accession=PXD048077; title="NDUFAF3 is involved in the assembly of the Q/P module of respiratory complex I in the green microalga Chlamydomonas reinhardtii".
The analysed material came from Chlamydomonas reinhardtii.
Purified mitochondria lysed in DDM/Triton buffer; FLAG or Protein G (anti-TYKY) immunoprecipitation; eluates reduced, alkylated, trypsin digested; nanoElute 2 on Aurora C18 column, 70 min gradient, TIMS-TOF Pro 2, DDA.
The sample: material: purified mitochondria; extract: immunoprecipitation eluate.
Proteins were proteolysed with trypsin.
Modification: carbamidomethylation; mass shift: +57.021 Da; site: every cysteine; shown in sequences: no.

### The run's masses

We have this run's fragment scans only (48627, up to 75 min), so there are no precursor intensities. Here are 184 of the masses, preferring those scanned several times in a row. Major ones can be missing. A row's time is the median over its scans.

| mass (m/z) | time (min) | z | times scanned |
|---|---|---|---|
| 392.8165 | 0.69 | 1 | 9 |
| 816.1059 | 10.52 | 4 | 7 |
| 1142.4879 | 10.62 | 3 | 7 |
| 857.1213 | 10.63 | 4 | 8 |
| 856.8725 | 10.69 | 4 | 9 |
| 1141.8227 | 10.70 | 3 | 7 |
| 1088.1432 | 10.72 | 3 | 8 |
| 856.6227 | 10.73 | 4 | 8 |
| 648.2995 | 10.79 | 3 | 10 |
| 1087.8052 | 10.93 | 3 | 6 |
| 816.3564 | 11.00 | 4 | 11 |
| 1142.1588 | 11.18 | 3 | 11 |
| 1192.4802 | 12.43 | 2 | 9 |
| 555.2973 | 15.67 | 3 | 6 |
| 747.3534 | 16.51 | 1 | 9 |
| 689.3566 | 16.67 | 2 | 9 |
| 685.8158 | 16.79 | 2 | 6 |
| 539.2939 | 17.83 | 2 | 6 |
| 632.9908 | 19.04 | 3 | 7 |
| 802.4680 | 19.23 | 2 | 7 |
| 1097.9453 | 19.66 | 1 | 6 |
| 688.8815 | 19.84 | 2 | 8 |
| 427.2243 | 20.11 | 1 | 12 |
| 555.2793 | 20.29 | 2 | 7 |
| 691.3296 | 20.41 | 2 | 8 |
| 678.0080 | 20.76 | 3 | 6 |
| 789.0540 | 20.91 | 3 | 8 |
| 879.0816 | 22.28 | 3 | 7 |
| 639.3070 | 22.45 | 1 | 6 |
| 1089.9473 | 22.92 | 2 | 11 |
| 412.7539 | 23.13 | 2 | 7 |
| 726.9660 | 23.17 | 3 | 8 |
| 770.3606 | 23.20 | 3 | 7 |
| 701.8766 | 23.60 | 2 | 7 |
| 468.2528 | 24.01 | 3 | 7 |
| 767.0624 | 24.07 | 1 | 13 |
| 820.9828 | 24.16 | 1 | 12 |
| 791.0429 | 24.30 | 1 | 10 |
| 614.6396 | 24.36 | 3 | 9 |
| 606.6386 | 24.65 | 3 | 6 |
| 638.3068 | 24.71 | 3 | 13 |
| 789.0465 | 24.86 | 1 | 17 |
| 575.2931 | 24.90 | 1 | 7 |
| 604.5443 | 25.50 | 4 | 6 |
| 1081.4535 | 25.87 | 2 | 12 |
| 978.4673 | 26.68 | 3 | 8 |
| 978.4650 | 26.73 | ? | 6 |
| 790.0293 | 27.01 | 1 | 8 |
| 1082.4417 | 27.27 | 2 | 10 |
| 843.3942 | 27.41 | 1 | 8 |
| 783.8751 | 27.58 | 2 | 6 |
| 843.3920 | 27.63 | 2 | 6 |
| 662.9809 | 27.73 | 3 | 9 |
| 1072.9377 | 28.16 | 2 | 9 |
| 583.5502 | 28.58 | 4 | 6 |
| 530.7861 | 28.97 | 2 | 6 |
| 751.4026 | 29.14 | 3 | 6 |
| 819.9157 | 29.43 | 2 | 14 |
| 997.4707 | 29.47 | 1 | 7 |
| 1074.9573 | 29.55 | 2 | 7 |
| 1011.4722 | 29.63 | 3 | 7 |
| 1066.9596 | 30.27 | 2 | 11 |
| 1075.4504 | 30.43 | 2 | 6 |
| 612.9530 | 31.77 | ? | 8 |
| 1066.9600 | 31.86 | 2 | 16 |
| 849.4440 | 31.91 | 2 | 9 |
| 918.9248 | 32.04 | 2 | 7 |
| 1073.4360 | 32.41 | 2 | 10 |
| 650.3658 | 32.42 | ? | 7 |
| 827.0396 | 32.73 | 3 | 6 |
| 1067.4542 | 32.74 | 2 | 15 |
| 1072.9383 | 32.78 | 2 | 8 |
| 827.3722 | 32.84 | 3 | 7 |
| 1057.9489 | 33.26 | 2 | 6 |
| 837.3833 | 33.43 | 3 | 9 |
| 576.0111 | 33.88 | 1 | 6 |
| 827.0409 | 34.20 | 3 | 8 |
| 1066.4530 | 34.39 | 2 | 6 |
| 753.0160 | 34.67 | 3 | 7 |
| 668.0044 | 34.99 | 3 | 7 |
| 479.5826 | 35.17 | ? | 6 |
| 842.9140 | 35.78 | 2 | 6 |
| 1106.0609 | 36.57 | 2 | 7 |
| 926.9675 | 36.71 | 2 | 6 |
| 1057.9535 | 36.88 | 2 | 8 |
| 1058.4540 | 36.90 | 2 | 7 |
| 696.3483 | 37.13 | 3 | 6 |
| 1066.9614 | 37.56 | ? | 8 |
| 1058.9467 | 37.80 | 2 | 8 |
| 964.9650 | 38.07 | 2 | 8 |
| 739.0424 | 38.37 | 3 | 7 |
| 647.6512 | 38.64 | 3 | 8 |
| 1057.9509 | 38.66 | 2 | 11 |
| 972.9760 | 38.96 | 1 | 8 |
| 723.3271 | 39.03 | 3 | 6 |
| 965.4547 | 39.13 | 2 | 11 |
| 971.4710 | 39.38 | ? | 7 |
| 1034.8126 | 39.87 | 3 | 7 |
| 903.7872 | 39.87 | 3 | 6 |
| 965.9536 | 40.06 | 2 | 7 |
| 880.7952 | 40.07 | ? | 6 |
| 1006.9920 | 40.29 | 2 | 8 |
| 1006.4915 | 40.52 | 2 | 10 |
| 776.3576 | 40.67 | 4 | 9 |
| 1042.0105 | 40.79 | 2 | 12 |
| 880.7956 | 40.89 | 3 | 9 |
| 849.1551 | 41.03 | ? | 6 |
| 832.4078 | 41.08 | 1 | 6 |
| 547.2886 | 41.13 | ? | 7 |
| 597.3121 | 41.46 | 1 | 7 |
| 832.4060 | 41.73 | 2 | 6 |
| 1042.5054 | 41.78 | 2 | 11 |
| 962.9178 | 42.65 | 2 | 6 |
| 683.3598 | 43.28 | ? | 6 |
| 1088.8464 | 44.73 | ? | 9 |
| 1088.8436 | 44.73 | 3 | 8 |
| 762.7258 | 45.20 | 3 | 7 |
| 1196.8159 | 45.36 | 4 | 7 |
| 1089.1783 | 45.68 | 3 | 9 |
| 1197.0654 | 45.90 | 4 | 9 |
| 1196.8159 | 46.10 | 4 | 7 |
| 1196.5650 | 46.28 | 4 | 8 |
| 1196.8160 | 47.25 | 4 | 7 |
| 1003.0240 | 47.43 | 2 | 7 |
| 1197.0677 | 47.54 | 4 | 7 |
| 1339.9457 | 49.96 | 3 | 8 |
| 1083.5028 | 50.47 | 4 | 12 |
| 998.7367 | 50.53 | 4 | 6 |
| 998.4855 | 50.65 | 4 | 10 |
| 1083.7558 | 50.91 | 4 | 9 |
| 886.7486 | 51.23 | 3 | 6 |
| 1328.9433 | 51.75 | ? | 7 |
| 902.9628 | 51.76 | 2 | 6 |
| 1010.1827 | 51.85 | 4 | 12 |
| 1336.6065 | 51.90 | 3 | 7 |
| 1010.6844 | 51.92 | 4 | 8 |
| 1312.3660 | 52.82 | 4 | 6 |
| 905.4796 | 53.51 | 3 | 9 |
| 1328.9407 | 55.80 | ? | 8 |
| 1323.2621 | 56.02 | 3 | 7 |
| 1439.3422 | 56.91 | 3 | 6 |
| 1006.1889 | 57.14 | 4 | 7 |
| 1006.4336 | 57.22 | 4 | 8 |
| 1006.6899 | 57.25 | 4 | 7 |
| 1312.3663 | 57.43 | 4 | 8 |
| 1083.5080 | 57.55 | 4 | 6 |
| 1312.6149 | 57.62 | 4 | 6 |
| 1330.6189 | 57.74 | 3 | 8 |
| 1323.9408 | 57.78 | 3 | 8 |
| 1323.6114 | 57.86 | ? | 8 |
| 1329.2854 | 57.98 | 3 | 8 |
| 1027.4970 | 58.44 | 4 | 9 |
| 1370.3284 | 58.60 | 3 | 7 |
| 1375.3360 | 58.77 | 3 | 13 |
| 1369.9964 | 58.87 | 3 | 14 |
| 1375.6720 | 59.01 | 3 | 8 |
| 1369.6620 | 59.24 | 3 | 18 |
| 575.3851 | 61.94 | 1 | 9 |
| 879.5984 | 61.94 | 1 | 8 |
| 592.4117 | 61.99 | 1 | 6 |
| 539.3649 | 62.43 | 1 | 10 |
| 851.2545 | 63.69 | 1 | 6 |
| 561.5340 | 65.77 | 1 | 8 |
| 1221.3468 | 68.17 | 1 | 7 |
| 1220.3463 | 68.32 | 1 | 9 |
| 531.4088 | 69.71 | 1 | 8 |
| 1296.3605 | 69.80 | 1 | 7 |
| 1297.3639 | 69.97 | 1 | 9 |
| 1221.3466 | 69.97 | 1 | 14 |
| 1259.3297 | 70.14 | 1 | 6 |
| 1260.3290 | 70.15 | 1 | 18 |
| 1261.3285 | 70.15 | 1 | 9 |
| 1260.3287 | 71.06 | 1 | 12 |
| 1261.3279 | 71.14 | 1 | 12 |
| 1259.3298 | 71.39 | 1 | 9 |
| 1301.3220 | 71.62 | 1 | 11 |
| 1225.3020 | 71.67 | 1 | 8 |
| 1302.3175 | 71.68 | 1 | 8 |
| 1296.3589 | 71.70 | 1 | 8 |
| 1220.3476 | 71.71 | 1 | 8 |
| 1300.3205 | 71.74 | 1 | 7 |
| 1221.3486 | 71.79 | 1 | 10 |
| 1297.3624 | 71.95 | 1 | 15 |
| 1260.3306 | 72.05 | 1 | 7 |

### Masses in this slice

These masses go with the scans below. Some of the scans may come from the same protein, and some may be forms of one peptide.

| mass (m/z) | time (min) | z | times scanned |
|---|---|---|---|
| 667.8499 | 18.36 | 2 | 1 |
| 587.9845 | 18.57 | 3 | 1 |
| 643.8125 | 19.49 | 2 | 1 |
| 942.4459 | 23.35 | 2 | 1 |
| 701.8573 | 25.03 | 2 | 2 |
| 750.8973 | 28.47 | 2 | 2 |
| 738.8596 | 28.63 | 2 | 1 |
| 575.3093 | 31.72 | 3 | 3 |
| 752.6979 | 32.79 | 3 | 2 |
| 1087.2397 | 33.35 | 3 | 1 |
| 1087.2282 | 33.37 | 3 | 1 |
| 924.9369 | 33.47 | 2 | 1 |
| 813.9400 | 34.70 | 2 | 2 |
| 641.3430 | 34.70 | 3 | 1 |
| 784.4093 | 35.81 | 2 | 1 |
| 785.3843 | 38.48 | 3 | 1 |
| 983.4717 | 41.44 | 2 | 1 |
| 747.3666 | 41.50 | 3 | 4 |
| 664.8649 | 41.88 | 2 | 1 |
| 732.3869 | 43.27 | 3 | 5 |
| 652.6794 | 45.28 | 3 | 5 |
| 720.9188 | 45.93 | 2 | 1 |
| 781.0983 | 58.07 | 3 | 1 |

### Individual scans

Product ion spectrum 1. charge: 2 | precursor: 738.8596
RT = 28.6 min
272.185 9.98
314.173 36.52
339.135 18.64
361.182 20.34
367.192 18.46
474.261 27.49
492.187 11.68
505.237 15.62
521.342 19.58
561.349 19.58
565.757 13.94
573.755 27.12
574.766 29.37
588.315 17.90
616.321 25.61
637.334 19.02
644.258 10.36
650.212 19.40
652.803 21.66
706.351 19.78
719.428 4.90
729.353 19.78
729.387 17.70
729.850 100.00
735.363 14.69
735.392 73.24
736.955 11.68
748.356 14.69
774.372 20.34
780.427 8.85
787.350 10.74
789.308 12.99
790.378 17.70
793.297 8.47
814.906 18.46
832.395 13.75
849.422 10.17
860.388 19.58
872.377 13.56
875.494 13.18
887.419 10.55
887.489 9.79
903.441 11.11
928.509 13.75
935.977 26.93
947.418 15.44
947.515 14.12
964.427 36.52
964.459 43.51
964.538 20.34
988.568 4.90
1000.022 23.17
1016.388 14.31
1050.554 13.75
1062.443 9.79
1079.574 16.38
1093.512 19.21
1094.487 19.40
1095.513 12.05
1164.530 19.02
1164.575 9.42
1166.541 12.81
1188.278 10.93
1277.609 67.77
Match: QALAEDNFNLEGR
Estimated confidence: firm
Protein: Flagellar-associated protein 172 (FAP172, A0A0A1GYE8)
Explained peaks:
314.173	int(LAE)
361.182	y3
367.192	b4-NH3
474.261	y4
573.755	y10-H2O++
588.315	y5
729.850	precursor-H2O++
735.392	y6
832.395	y7-NH3
849.422	y7
872.377	b8-NH3
947.418	y8-NH3
964.459	y8
1093.512	y9
1164.530	y10
1277.609	y11

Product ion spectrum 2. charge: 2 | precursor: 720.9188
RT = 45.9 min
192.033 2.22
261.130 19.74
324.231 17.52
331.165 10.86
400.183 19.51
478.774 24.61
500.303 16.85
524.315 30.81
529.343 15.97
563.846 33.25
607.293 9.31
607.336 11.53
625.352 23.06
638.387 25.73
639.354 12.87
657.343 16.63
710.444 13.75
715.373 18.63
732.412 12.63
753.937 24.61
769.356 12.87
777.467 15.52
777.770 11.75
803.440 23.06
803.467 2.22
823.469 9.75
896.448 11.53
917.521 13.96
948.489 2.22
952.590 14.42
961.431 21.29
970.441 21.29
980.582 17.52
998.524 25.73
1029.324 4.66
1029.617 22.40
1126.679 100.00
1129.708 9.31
Match: TNVPLLATEIIEK
Estimated confidence: good
Protein: Kinesin associated protein (KAP, Q5G8B9)
Explained peaks:
563.846	y10++
625.352	int(PLLATE)
638.387	b6
715.373	y6-NH3
732.412	y6
803.440	y7
1029.617	y9
1126.679	y10

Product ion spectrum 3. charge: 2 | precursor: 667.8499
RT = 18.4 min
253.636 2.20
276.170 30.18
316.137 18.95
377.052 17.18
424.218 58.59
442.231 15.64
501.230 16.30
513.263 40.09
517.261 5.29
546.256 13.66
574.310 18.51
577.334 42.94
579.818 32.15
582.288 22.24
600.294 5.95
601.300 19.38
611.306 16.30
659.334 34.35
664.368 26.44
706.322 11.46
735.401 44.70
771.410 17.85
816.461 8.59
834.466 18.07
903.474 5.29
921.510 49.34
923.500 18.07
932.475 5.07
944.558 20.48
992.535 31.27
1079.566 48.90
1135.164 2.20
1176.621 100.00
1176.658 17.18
Match: ASPSASVASSTLTR
Estimated confidence: firm
Protein: Flagellar-associated protein 172 (FAP172, A0A0A1GYE8)
Explained peaks:
276.170	y2
442.231	int(PSASV)
501.230	b6
513.263	int(PSASVA)
577.334	y5
579.818	y12-H2O++
582.288	b7-H2O
600.294	b7
659.334	precursor-NH3++
664.368	y6
735.401	y7
816.461	y8-H2O
834.466	y8
903.474	y9-H2O
921.510	y9
992.535	y10
1079.566	y11
1176.621	y12

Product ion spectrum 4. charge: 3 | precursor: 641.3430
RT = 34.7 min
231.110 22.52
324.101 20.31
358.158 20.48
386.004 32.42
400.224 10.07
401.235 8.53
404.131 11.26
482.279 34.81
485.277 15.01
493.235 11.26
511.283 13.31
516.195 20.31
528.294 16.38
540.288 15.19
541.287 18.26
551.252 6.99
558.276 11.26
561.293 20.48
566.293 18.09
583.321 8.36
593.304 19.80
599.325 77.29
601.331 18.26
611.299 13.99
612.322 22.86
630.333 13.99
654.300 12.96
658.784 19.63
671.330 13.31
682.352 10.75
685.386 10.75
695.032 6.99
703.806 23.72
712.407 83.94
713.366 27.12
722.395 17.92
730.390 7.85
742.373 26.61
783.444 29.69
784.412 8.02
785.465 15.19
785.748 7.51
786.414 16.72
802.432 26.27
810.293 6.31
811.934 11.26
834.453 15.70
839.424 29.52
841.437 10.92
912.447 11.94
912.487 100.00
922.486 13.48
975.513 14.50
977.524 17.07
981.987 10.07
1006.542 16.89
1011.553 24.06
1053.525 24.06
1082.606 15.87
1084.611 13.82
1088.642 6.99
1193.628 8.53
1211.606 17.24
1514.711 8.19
Match: SAAAPAAATQAVEAIAQPQR
Estimated confidence: good
Protein: Uncharacterized protein (CHLRE_12g558000v5, A8JGX6)
Explained peaks:
400.224	y3
528.294	y4
593.304	b8-H2O
599.325	y5
712.407	y6
783.444	y7
802.432	y16-H2O++
912.487	y8
1011.553	y9
1082.606	y10
1193.628	y11-NH3

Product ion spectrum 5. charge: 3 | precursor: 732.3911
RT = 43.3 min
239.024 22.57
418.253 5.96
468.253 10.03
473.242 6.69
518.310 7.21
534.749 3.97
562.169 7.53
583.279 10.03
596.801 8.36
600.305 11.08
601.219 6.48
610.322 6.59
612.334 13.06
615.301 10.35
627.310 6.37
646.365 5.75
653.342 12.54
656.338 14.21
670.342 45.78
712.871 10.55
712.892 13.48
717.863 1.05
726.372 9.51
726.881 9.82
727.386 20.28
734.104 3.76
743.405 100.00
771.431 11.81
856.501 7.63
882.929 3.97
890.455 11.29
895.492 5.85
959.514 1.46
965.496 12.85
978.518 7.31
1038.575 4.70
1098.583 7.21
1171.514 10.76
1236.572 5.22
Match: [Gln->pyro-Glu]-QKDLDAGRLPDFLPETAAVR
Estimated confidence: good
Protein: Malate synthase (MS1, Q6X898)
Explained peaks:
468.253	b4
473.242	int(LPDF)
583.279	b5
596.801	b11++
646.365	y6
670.342	b12++
717.863	b13-H2O++
726.372	precursor-H2O+++
726.881	b13++
743.405	y7
771.431	y14++
856.501	y8
890.455	b16++
978.518	y18++

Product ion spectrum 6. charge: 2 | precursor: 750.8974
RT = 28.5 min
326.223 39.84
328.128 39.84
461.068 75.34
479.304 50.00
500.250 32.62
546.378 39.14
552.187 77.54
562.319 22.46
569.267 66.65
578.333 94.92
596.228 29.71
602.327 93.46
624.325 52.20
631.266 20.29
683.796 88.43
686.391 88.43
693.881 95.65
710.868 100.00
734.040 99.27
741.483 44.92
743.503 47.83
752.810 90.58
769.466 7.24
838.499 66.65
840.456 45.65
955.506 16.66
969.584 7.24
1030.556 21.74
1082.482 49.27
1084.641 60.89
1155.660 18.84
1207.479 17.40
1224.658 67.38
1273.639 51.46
Match: NSGSADVEPVVTVVK
Estimated confidence: fair
Protein: Pyruvate kinase (CHLRE_05g234700v5, A0A2K3DST4), if the peptide is right
Explained peaks:
328.128	b4-H2O
578.333	y11++
631.266	b7
693.881	y14++
741.483	y7
969.584	y9
1155.660	y11

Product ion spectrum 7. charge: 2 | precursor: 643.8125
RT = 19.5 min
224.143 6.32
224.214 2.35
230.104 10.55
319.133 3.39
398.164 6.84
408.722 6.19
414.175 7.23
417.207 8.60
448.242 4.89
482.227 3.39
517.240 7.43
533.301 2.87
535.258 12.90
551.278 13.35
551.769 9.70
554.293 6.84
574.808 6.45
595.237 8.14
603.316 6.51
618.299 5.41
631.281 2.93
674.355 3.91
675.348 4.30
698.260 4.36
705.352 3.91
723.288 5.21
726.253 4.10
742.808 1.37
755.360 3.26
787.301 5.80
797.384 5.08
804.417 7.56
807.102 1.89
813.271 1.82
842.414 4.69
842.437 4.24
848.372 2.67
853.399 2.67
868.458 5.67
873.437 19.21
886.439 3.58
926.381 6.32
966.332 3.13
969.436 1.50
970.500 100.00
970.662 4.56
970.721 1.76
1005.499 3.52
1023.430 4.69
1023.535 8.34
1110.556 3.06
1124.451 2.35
Match: NAMPGAAAAVEER
Estimated confidence: firm
Protein: cGMP-dependent protein kinase (CPKG1, Q695H0)
Explained peaks:
408.722	y8++
414.175	b4
551.278	y11++
603.316	y5
674.355	y6
755.360	b9
873.437	y9
970.500	y10

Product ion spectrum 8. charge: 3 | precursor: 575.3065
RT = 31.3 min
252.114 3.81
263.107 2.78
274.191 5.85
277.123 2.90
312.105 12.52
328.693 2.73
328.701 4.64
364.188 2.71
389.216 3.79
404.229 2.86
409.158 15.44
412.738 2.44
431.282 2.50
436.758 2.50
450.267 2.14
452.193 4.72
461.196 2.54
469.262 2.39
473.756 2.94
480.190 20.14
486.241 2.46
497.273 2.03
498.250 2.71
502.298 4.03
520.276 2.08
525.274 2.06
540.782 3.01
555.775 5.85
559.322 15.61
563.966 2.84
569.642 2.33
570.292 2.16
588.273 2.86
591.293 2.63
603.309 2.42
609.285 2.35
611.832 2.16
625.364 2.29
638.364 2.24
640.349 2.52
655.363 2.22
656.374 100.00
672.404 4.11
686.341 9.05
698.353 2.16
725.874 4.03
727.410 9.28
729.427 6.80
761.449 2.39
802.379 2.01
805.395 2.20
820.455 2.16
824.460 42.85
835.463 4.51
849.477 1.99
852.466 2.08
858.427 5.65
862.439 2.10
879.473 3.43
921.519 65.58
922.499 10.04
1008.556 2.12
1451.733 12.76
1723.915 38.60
Match: RDDVTVTAHNLLDVR
Estimated confidence: good
Protein: Malate synthase (MS1, Q6X898)
Explained peaks:
274.191	y2
389.216	y3
469.262	y8++
498.250	b9++
502.298	y4
569.642	precursor-NH3+++
603.309	b11-NH3++
686.341	b6
725.874	b13++
729.427	y6
858.427	b8
1723.915	precursor

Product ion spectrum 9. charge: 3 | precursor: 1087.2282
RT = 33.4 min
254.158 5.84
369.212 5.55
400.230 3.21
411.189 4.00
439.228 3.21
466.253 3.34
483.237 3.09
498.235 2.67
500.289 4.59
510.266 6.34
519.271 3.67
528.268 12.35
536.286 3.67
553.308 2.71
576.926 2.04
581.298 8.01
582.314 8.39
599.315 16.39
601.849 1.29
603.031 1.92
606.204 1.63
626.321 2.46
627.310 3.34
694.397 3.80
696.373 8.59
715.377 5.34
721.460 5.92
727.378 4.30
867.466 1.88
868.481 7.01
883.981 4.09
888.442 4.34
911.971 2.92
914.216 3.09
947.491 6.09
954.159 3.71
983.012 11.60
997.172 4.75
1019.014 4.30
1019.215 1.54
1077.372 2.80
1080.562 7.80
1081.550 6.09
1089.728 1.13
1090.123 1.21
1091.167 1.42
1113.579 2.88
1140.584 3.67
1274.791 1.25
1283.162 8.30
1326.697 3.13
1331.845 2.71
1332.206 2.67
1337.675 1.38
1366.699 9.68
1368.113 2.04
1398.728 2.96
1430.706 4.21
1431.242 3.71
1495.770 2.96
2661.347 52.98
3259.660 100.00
Match: ATVAGGAAPGIDTAAAAAAPAADAAAAGPKEETLSPR
Estimated confidence: good
Protein: proline dehydrogenase (CHLRE_16g648350v5, A0A2K3CSN7)
Explained peaks:
439.228	b6-H2O
510.266	b7-H2O
528.268	b7
581.298	b8-H2O
599.315	b8
696.373	b9
911.971	y19++
947.491	y20++
983.012	y21++
1080.562	y24-H2O++
1081.550	precursor-NH3+++
1113.579	y10
1326.697	y13
1366.699	b17
1430.706	y32++
2661.347	y29
3259.660	precursor

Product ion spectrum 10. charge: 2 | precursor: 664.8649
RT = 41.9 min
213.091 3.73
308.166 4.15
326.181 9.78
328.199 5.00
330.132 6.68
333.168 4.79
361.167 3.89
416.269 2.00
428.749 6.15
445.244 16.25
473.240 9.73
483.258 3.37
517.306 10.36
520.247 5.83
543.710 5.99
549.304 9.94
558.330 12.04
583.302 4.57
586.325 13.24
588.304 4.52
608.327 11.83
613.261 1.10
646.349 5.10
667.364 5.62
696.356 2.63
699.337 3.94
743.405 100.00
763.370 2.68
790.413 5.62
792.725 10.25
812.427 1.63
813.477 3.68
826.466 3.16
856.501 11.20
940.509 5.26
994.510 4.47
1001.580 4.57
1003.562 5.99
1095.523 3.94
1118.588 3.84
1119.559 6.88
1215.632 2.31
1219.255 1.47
Match: LPDFLPETAAVR
Estimated confidence: firm
Protein: Malate synthase (MS1, Q6X898)
Explained peaks:
308.166	b3-H2O
328.199	y3-NH3
416.269	y4
428.749	y8++
445.244	a4
473.240	b4
517.306	y5
558.330	a5
586.325	b5
608.327	y11++
646.349	y6
699.337	int(PDFLPE)
743.405	y7
812.427	b7
856.501	y8
1003.562	y9
1118.588	y10
1215.632	y11

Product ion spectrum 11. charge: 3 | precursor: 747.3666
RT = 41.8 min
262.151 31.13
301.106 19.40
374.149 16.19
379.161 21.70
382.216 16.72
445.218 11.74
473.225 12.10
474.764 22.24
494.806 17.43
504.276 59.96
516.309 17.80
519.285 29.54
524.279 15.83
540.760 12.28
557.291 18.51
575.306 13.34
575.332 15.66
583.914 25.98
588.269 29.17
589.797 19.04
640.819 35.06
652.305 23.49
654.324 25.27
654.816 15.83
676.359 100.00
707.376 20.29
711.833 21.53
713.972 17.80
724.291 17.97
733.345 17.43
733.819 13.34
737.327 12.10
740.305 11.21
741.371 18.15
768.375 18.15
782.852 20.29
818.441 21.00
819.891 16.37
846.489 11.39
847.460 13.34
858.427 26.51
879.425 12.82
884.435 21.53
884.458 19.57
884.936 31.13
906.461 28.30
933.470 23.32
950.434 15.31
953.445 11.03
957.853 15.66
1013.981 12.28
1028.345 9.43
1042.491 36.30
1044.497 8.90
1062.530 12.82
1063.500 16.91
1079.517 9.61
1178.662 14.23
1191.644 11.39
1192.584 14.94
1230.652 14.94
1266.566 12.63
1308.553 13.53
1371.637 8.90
Match: GVGCVPIHNLMEDAATAEISR
Estimated confidence: firm
Protein: Malate synthase (MS1, Q6X898)
Explained peaks:
262.151	y2
374.149	b4
473.225	b5
504.276	y4
524.279	b10++
575.306	y5
575.332	int(PIHNL)
588.269	y11-H2O++
589.797	b11++
654.324	b12++
676.359	y6
711.833	b13++
741.371	precursor-H2O+++
782.852	b15++
818.441	y8
884.435	y16++
884.936	y16++ M+1
933.470	y9
1013.981	y18++
1042.491	y19++
1044.497	y10-H2O

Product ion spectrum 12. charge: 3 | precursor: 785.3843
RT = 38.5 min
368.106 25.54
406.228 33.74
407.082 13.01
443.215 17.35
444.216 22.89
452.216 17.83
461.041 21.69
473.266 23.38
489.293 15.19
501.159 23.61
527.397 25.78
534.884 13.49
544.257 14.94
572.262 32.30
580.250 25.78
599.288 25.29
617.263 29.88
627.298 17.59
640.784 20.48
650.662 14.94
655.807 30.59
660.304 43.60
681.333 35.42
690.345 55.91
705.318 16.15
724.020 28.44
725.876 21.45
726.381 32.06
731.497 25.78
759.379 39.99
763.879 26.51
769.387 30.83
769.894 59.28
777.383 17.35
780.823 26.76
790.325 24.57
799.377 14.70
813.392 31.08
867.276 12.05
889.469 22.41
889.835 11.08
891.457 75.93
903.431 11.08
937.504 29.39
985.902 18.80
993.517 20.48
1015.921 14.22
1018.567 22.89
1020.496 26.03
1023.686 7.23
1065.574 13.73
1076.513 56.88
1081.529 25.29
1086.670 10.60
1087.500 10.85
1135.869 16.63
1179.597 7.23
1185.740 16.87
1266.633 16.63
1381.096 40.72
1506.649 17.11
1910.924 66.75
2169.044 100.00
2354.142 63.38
Match: AIEEEMLSALSDQTTAEKATSK with an M+1 precursor
Estimated confidence: good
Protein: Flagellar-associated protein 172 (FAP172, A0A0A1GYE8)
Explained peaks:
406.228	y4
443.215	b4
572.262	b5
690.345	y13++
725.876	y14++
726.381	y14++ M+1
769.387	y15++
769.894	y15++ M+1
891.457	y17++
1020.496	y19++
1076.513	y20-NH3++
1179.597	y11
1266.633	y12
1910.924	y18
2169.044	y20

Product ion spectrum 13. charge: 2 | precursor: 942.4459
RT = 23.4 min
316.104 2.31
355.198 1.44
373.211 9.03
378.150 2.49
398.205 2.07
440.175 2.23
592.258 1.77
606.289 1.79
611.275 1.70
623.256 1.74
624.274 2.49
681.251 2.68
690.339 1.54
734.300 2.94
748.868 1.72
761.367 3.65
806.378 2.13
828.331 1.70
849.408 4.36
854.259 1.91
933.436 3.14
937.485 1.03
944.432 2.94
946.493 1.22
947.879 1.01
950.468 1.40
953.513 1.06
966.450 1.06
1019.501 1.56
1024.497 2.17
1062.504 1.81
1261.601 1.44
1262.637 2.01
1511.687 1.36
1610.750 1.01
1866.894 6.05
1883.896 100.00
Match: SVSDFSELTDKNSTPEK
Estimated confidence: good
Protein: Large ribosomal subunit protein uL2c (rpl2, Q8HTL2)
Explained peaks:
355.198	y3-H2O
373.211	y3
623.256	b6
734.300	b7-H2O
849.408	y15++
933.436	precursor-H2O++
966.450	b9
1019.501	y9
1511.687	b14
1610.750	y14
1883.896	precursor

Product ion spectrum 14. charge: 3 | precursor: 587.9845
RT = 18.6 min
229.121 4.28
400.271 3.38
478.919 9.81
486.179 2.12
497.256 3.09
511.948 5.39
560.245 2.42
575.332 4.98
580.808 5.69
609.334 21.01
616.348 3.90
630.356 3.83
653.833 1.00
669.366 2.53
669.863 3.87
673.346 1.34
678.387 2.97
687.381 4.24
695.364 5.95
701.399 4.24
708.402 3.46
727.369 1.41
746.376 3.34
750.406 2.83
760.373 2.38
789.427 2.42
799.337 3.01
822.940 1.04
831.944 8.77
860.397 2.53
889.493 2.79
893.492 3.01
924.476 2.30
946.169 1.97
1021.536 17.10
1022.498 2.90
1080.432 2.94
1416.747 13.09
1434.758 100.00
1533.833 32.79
Match: VEVPSTKPSEVPHVEK
Estimated confidence: firm
Protein: cGMP-dependent protein kinase (CPKG1, Q695H0)
Explained peaks:
229.121	b2
511.948	y14+++
609.334	y5
669.366	y12++
669.863	y12++ M+1
708.402	y6
822.940	y15-H2O++
831.944	y15++
924.476	y8
1021.536	y9
1416.747	y13-H2O
1434.758	y13
1533.833	y14

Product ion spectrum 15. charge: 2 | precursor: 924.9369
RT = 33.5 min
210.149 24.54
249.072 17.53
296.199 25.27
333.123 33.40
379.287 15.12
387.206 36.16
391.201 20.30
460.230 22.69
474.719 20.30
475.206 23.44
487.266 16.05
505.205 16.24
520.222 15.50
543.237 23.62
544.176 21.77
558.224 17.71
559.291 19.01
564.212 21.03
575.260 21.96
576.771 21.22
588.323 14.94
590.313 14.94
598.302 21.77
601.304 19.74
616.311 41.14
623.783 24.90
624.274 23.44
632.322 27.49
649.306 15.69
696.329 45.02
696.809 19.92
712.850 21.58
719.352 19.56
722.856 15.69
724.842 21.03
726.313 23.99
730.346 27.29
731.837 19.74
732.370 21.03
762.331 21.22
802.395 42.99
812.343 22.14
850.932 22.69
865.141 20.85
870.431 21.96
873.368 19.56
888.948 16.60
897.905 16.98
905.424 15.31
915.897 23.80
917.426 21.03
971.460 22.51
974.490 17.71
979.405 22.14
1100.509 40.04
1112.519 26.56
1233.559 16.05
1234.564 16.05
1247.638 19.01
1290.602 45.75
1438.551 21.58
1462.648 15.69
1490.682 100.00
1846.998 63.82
Match: IICTAGPACWSEEGLGK
Estimated confidence: good
Protein: Pyruvate kinase (CHLRE_05g234700v5, A0A2K3DST4)
Explained peaks:
387.206	b3
559.291	b5
598.302	b6-H2O
616.311	b6
632.322	y6
719.352	y7
731.837	y14++
905.424	y8
1112.519	b10-H2O
1233.559	y11
1234.564	y11 M+1
1290.602	y12
1462.648	y14

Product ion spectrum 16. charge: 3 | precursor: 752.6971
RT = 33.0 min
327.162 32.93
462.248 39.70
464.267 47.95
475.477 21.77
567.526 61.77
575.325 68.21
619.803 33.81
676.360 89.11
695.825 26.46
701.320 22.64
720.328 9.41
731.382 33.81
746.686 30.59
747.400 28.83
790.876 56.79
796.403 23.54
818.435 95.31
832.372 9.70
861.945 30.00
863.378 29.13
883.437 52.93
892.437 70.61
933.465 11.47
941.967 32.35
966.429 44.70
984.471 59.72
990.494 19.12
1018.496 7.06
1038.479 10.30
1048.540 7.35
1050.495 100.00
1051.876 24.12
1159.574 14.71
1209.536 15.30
Against scan 11, this peptide measures about 15.99 Da heavier. The peaks in common include scan 11's y6, y8 and y9. Moved by the same mass, divided by the ion's charge: scan 11's y16++ to 892.437, y19++ to 1050.495.
Match: GVGCVPIHNLM[Oxidation]EDAATAEISR
Estimated confidence: good
Protein: Malate synthase (MS1, Q6X898)
Explained peaks:
462.248	int(PIHN)
676.360	y6
746.686	precursor-H2O+++
747.400	y7
790.876	b15++
818.435	y8
832.372	b16-H2O++
883.437	y16-H2O++
892.437	y16++
933.465	y9
941.967	y17++
1018.496	y19-CH4SO++
1050.495	y19++
1209.536	y11

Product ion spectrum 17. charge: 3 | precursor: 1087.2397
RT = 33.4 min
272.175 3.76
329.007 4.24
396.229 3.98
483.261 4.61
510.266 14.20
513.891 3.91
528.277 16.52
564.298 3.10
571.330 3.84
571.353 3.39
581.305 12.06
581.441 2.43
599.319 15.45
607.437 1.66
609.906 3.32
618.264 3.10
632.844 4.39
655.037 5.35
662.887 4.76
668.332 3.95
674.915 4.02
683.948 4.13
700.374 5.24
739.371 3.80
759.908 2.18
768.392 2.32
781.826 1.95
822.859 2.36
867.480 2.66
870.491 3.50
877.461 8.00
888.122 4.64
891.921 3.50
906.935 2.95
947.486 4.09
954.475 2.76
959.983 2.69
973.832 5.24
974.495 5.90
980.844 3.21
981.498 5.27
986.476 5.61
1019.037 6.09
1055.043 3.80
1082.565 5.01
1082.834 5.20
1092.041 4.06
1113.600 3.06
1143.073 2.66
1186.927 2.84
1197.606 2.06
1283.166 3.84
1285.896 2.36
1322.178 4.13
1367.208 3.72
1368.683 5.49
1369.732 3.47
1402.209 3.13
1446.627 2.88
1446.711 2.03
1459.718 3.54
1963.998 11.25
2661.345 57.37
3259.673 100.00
Same precursor as scan 9 and at about the same time. Recurring here: scan 9's b7, b8, y10, y20++ and y29.
Match: ATVAGGAAPGIDTAAAAAAPAADAAAAGPKEETLSPR
Estimated confidence: good
Protein: proline dehydrogenase (CHLRE_16g648350v5, A0A2K3CSN7)
Explained peaks:
272.175	y2
510.266	b7-H2O
528.277	b7
581.305	b8-H2O
599.319	b8
947.486	y20++
974.495	y21-NH3++
981.498	b12
1082.565	b13
1113.600	y10
1197.606	y26++
1322.178	y29-H2O++
1402.209	y31++
2661.345	y29
3259.673	precursor

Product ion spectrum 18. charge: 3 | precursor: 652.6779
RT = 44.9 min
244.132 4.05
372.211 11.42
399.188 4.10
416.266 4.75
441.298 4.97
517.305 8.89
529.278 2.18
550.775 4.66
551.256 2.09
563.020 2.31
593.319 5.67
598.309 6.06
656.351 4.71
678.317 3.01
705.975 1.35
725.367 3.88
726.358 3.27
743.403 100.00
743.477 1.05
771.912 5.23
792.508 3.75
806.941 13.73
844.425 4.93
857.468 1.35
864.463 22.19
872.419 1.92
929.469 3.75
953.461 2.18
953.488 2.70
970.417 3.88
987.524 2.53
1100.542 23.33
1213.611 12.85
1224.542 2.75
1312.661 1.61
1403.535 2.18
Relative to scan 10, this peptide measures about 627.30 Da heavier. Shared peaks include scan 10's y4, y5 and y7. Shifted by that mass: scan 10's b4 to 1100.542 (b10 here), b5 to 1213.611 (b11 here).
Match: DLDAGRLPDFLPETAAVR
Estimated confidence: good
Protein: Malate synthase (MS1, Q6X898)
Explained peaks:
372.211	y7++
399.188	int(PETA)
416.266	y4
517.305	y5
550.775	b10++
598.309	b11-H2O++
656.351	y12-NH3++
743.403	y7
806.941	y15++
864.463	y16++
953.461	b9
1100.542	b10
1213.611	b11

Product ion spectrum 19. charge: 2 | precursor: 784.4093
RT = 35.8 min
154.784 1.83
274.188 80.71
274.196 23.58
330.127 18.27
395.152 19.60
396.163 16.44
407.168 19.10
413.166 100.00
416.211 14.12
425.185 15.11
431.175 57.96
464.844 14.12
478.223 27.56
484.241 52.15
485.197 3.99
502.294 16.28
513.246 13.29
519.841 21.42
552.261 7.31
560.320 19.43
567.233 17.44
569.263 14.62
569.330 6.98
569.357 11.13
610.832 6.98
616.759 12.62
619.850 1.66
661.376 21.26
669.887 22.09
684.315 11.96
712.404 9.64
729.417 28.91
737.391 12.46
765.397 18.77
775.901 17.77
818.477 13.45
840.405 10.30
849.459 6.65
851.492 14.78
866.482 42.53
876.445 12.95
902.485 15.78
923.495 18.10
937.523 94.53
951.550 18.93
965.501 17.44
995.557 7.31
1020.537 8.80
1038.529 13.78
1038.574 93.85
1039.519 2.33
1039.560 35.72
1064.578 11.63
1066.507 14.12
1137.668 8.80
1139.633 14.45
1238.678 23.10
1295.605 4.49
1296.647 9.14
Compared with scan 8, this peptide measures about 156.09 Da lighter. The peaks in common include scan 8's y2, y4 and y6.
Match: DDVTVTAHNLLDVR
Estimated confidence: firm
Protein: Malate synthase (MS1, Q6X898)
Explained peaks:
274.188	y2
330.127	b3
413.166	b4-H2O
431.175	b4
502.294	y4
560.320	y10-H2O++
569.330	y10++
610.832	y11-H2O++
619.850	y11++
684.315	b7-H2O
712.404	y6-NH3
729.417	y6
775.901	precursor-NH3++
849.459	y7-NH3
866.482	y7
937.523	y8
1038.574	y9
1066.507	b10
1238.678	y11

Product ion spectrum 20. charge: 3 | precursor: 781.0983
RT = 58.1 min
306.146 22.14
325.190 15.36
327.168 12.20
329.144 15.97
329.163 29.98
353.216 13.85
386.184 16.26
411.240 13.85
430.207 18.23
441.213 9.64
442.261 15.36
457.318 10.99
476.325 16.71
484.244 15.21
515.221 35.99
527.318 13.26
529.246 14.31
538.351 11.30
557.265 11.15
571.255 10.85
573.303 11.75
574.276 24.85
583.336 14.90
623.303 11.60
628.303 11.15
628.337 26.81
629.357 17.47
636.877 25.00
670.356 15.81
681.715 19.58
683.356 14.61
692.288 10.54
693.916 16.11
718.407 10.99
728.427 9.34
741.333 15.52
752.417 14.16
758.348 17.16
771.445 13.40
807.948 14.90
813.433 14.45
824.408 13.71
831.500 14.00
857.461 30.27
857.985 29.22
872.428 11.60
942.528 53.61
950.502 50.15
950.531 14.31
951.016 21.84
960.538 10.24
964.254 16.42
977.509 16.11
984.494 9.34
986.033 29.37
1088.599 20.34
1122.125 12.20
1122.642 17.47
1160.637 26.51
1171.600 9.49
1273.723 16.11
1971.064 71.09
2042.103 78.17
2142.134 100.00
Match: VVTAAWVNDLLAQELDQLKSK
Estimated confidence: good
Protein: Malate synthase (MS1, Q6X898)
Explained peaks:
329.144	int(VND)
329.163	int(AAW)
353.216	b4-H2O
430.207	int(TAAW)
442.261	b5
457.318	y4-H2O
628.337	b6
718.407	y6
807.948	y14++
831.500	y7
857.461	y15++
942.528	y8-H2O
950.502	y16++
960.538	y8
977.509	y17-NH3++
986.033	y17++
1088.599	y9
1971.064	y17
2042.103	y18

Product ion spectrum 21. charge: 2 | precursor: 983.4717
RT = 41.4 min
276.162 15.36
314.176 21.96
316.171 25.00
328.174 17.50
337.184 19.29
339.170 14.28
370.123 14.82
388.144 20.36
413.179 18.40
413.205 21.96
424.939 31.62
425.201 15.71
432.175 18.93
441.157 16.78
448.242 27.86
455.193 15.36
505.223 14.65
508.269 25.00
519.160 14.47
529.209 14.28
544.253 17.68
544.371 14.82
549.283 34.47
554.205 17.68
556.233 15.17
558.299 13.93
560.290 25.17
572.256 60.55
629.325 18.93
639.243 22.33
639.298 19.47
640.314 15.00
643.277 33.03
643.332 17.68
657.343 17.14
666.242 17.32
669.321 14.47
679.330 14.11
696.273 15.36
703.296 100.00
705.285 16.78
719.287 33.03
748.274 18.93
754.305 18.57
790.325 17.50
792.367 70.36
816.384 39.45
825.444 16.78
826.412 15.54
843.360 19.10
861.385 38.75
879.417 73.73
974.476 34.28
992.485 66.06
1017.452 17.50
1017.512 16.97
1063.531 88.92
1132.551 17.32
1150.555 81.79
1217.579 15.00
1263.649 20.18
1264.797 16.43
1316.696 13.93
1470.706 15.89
Match: AIEEEMLSALSDQTTAEK
Estimated confidence: firm
Protein: Flagellar-associated protein 172 (FAP172, A0A0A1GYE8)
Explained peaks:
314.176	b3
425.201	b4-H2O
432.175	int(SDQT)
448.242	y4
549.283	y5
572.256	b5
703.296	b6
792.367	y7
816.384	b7
861.385	y8-H2O
879.417	y8
974.476	precursor-H2O++
992.485	y9
1063.531	y10
1132.551	y11-H2O
1150.555	y11
1263.649	y12

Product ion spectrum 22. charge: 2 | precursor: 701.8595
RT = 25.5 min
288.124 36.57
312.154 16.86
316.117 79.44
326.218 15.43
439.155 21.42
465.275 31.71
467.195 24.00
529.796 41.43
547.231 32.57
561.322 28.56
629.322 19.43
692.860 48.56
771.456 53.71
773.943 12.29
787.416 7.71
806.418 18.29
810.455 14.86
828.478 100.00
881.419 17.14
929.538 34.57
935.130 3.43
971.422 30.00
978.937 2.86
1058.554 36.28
Match: GTGEETGPLEATIK
Estimated confidence: good
Protein: Flagellar-associated protein 172 (FAP172, A0A0A1GYE8)
Explained peaks:
465.275	y9++
529.796	y10++
561.322	y5
692.860	precursor-H2O++
771.456	y7
828.478	y8
929.538	y9
971.422	b10
1058.554	y10

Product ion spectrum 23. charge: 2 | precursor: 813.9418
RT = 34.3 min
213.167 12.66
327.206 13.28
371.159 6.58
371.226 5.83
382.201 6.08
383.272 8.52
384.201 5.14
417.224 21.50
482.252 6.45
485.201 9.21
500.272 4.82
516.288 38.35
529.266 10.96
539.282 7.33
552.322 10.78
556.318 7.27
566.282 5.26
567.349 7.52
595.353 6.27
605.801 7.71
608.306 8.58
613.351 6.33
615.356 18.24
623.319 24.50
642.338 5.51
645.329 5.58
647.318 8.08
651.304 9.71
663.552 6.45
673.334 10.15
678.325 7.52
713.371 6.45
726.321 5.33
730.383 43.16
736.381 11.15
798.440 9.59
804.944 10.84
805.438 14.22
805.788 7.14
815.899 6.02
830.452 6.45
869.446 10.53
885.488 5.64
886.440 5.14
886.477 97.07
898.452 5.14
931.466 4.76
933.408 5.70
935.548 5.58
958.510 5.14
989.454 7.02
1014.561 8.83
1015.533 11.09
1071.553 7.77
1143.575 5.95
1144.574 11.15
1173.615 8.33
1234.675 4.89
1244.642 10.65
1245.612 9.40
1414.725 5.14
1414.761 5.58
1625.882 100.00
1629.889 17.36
Match: VLGLTEQGVDVVQGGR
Estimated confidence: firm
Protein: Uncharacterized protein (CHLRE_14g617350v5, A0A2K3CXR5)
Explained peaks:
383.272	b4
417.224	y4
516.288	y5
595.353	b6-H2O
613.351	b6
615.356	y6
713.371	y7-NH3
730.383	y7
798.440	b8
804.944	precursor-H2O++
805.438	precursor-NH3++
869.446	y9-NH3
886.477	y9
1143.575	y11
1244.642	y12
1414.725	y14

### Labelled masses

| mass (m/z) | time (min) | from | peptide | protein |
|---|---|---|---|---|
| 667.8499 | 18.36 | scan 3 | ASPSASVASSTLTR | FAP172 |
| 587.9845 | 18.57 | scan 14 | VEVPSTKPSEVPHVEK | CPKG1 |
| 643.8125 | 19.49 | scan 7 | NAMPGAAAAVEER | CPKG1 |
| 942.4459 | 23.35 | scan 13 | SVSDFSELTDKNSTPEK | rpl2 |
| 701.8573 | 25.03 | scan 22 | GTGEETGPLEATIK | FAP172 |
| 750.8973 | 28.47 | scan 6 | NSGSADVEPVVTVVK (uncertain) | Pyruvate kinase (A0A2K3DST4), if the peptide is right |
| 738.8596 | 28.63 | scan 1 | QALAEDNFNLEGR | FAP172 |
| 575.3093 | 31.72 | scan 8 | RDDVTVTAHNLLDVR | MS1 |
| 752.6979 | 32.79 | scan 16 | GVGCVPIHNLM[Oxidation]EDAATAEISR | MS1 |
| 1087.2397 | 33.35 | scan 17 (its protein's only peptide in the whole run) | ATVAGGAAPGIDTAAAAAAPAADAAAAGPKEETLSPR | proline dehydrogenase (A0A2K3CSN7) (rests on one peptide) |
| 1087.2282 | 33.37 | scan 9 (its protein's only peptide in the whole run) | ATVAGGAAPGIDTAAAAAAPAADAAAAGPKEETLSPR | proline dehydrogenase (A0A2K3CSN7) (rests on one peptide) |
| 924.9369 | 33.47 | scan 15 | IICTAGPACWSEEGLGK | Pyruvate kinase (A0A2K3DST4) |
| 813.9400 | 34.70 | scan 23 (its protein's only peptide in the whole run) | VLGLTEQGVDVVQGGR | Uncharacterized protein (A0A2K3CXR5) (rests on one peptide) |
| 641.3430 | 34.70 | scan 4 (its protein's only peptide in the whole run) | SAAAPAAATQAVEAIAQPQR | Uncharacterized protein (A8JGX6) (rests on one peptide) |
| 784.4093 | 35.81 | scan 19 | DDVTVTAHNLLDVR | MS1 |
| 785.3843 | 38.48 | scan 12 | AIEEEMLSALSDQTTAEKATSK with an M+1 precursor | FAP172 |
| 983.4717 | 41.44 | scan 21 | AIEEEMLSALSDQTTAEK | FAP172 |
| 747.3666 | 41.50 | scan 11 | GVGCVPIHNLMEDAATAEISR | MS1 |
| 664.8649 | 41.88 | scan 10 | LPDFLPETAAVR | MS1 |
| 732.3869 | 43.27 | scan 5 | [Gln->pyro-Glu]-QKDLDAGRLPDFLPETAAVR | MS1 |
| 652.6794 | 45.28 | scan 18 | DLDAGRLPDFLPETAAVR | MS1 |
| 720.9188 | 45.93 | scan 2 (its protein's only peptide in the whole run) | TNVPLLATEIIEK | KAP (rests on one peptide) |
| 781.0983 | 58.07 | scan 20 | VVTAAWVNDLLAQELDQLKSK | MS1 |

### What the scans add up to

- Scans 1, 3, 12, 21 and 22: 5 peptides of Flagellar-associated protein 172 (FAP172, A0A0A1GYE8). These scans cover residues 371-392, 489-502, 600-612 and 742-755 of its 904 residues.
- Scans 5, 8, 10, 11, 16, 18, 19 and 20: 7 peptides of Malate synthase (MS1, Q6X898). These scans cover residues 53-72, 395-409, 441-461 and 479-499 of its 546 residues.
- Scans 7 and 14: 2 peptides of cGMP-dependent protein kinase (CPKG1, Q695H0). These scans cover residues 43-58 and 681-693 of its 1027 residues.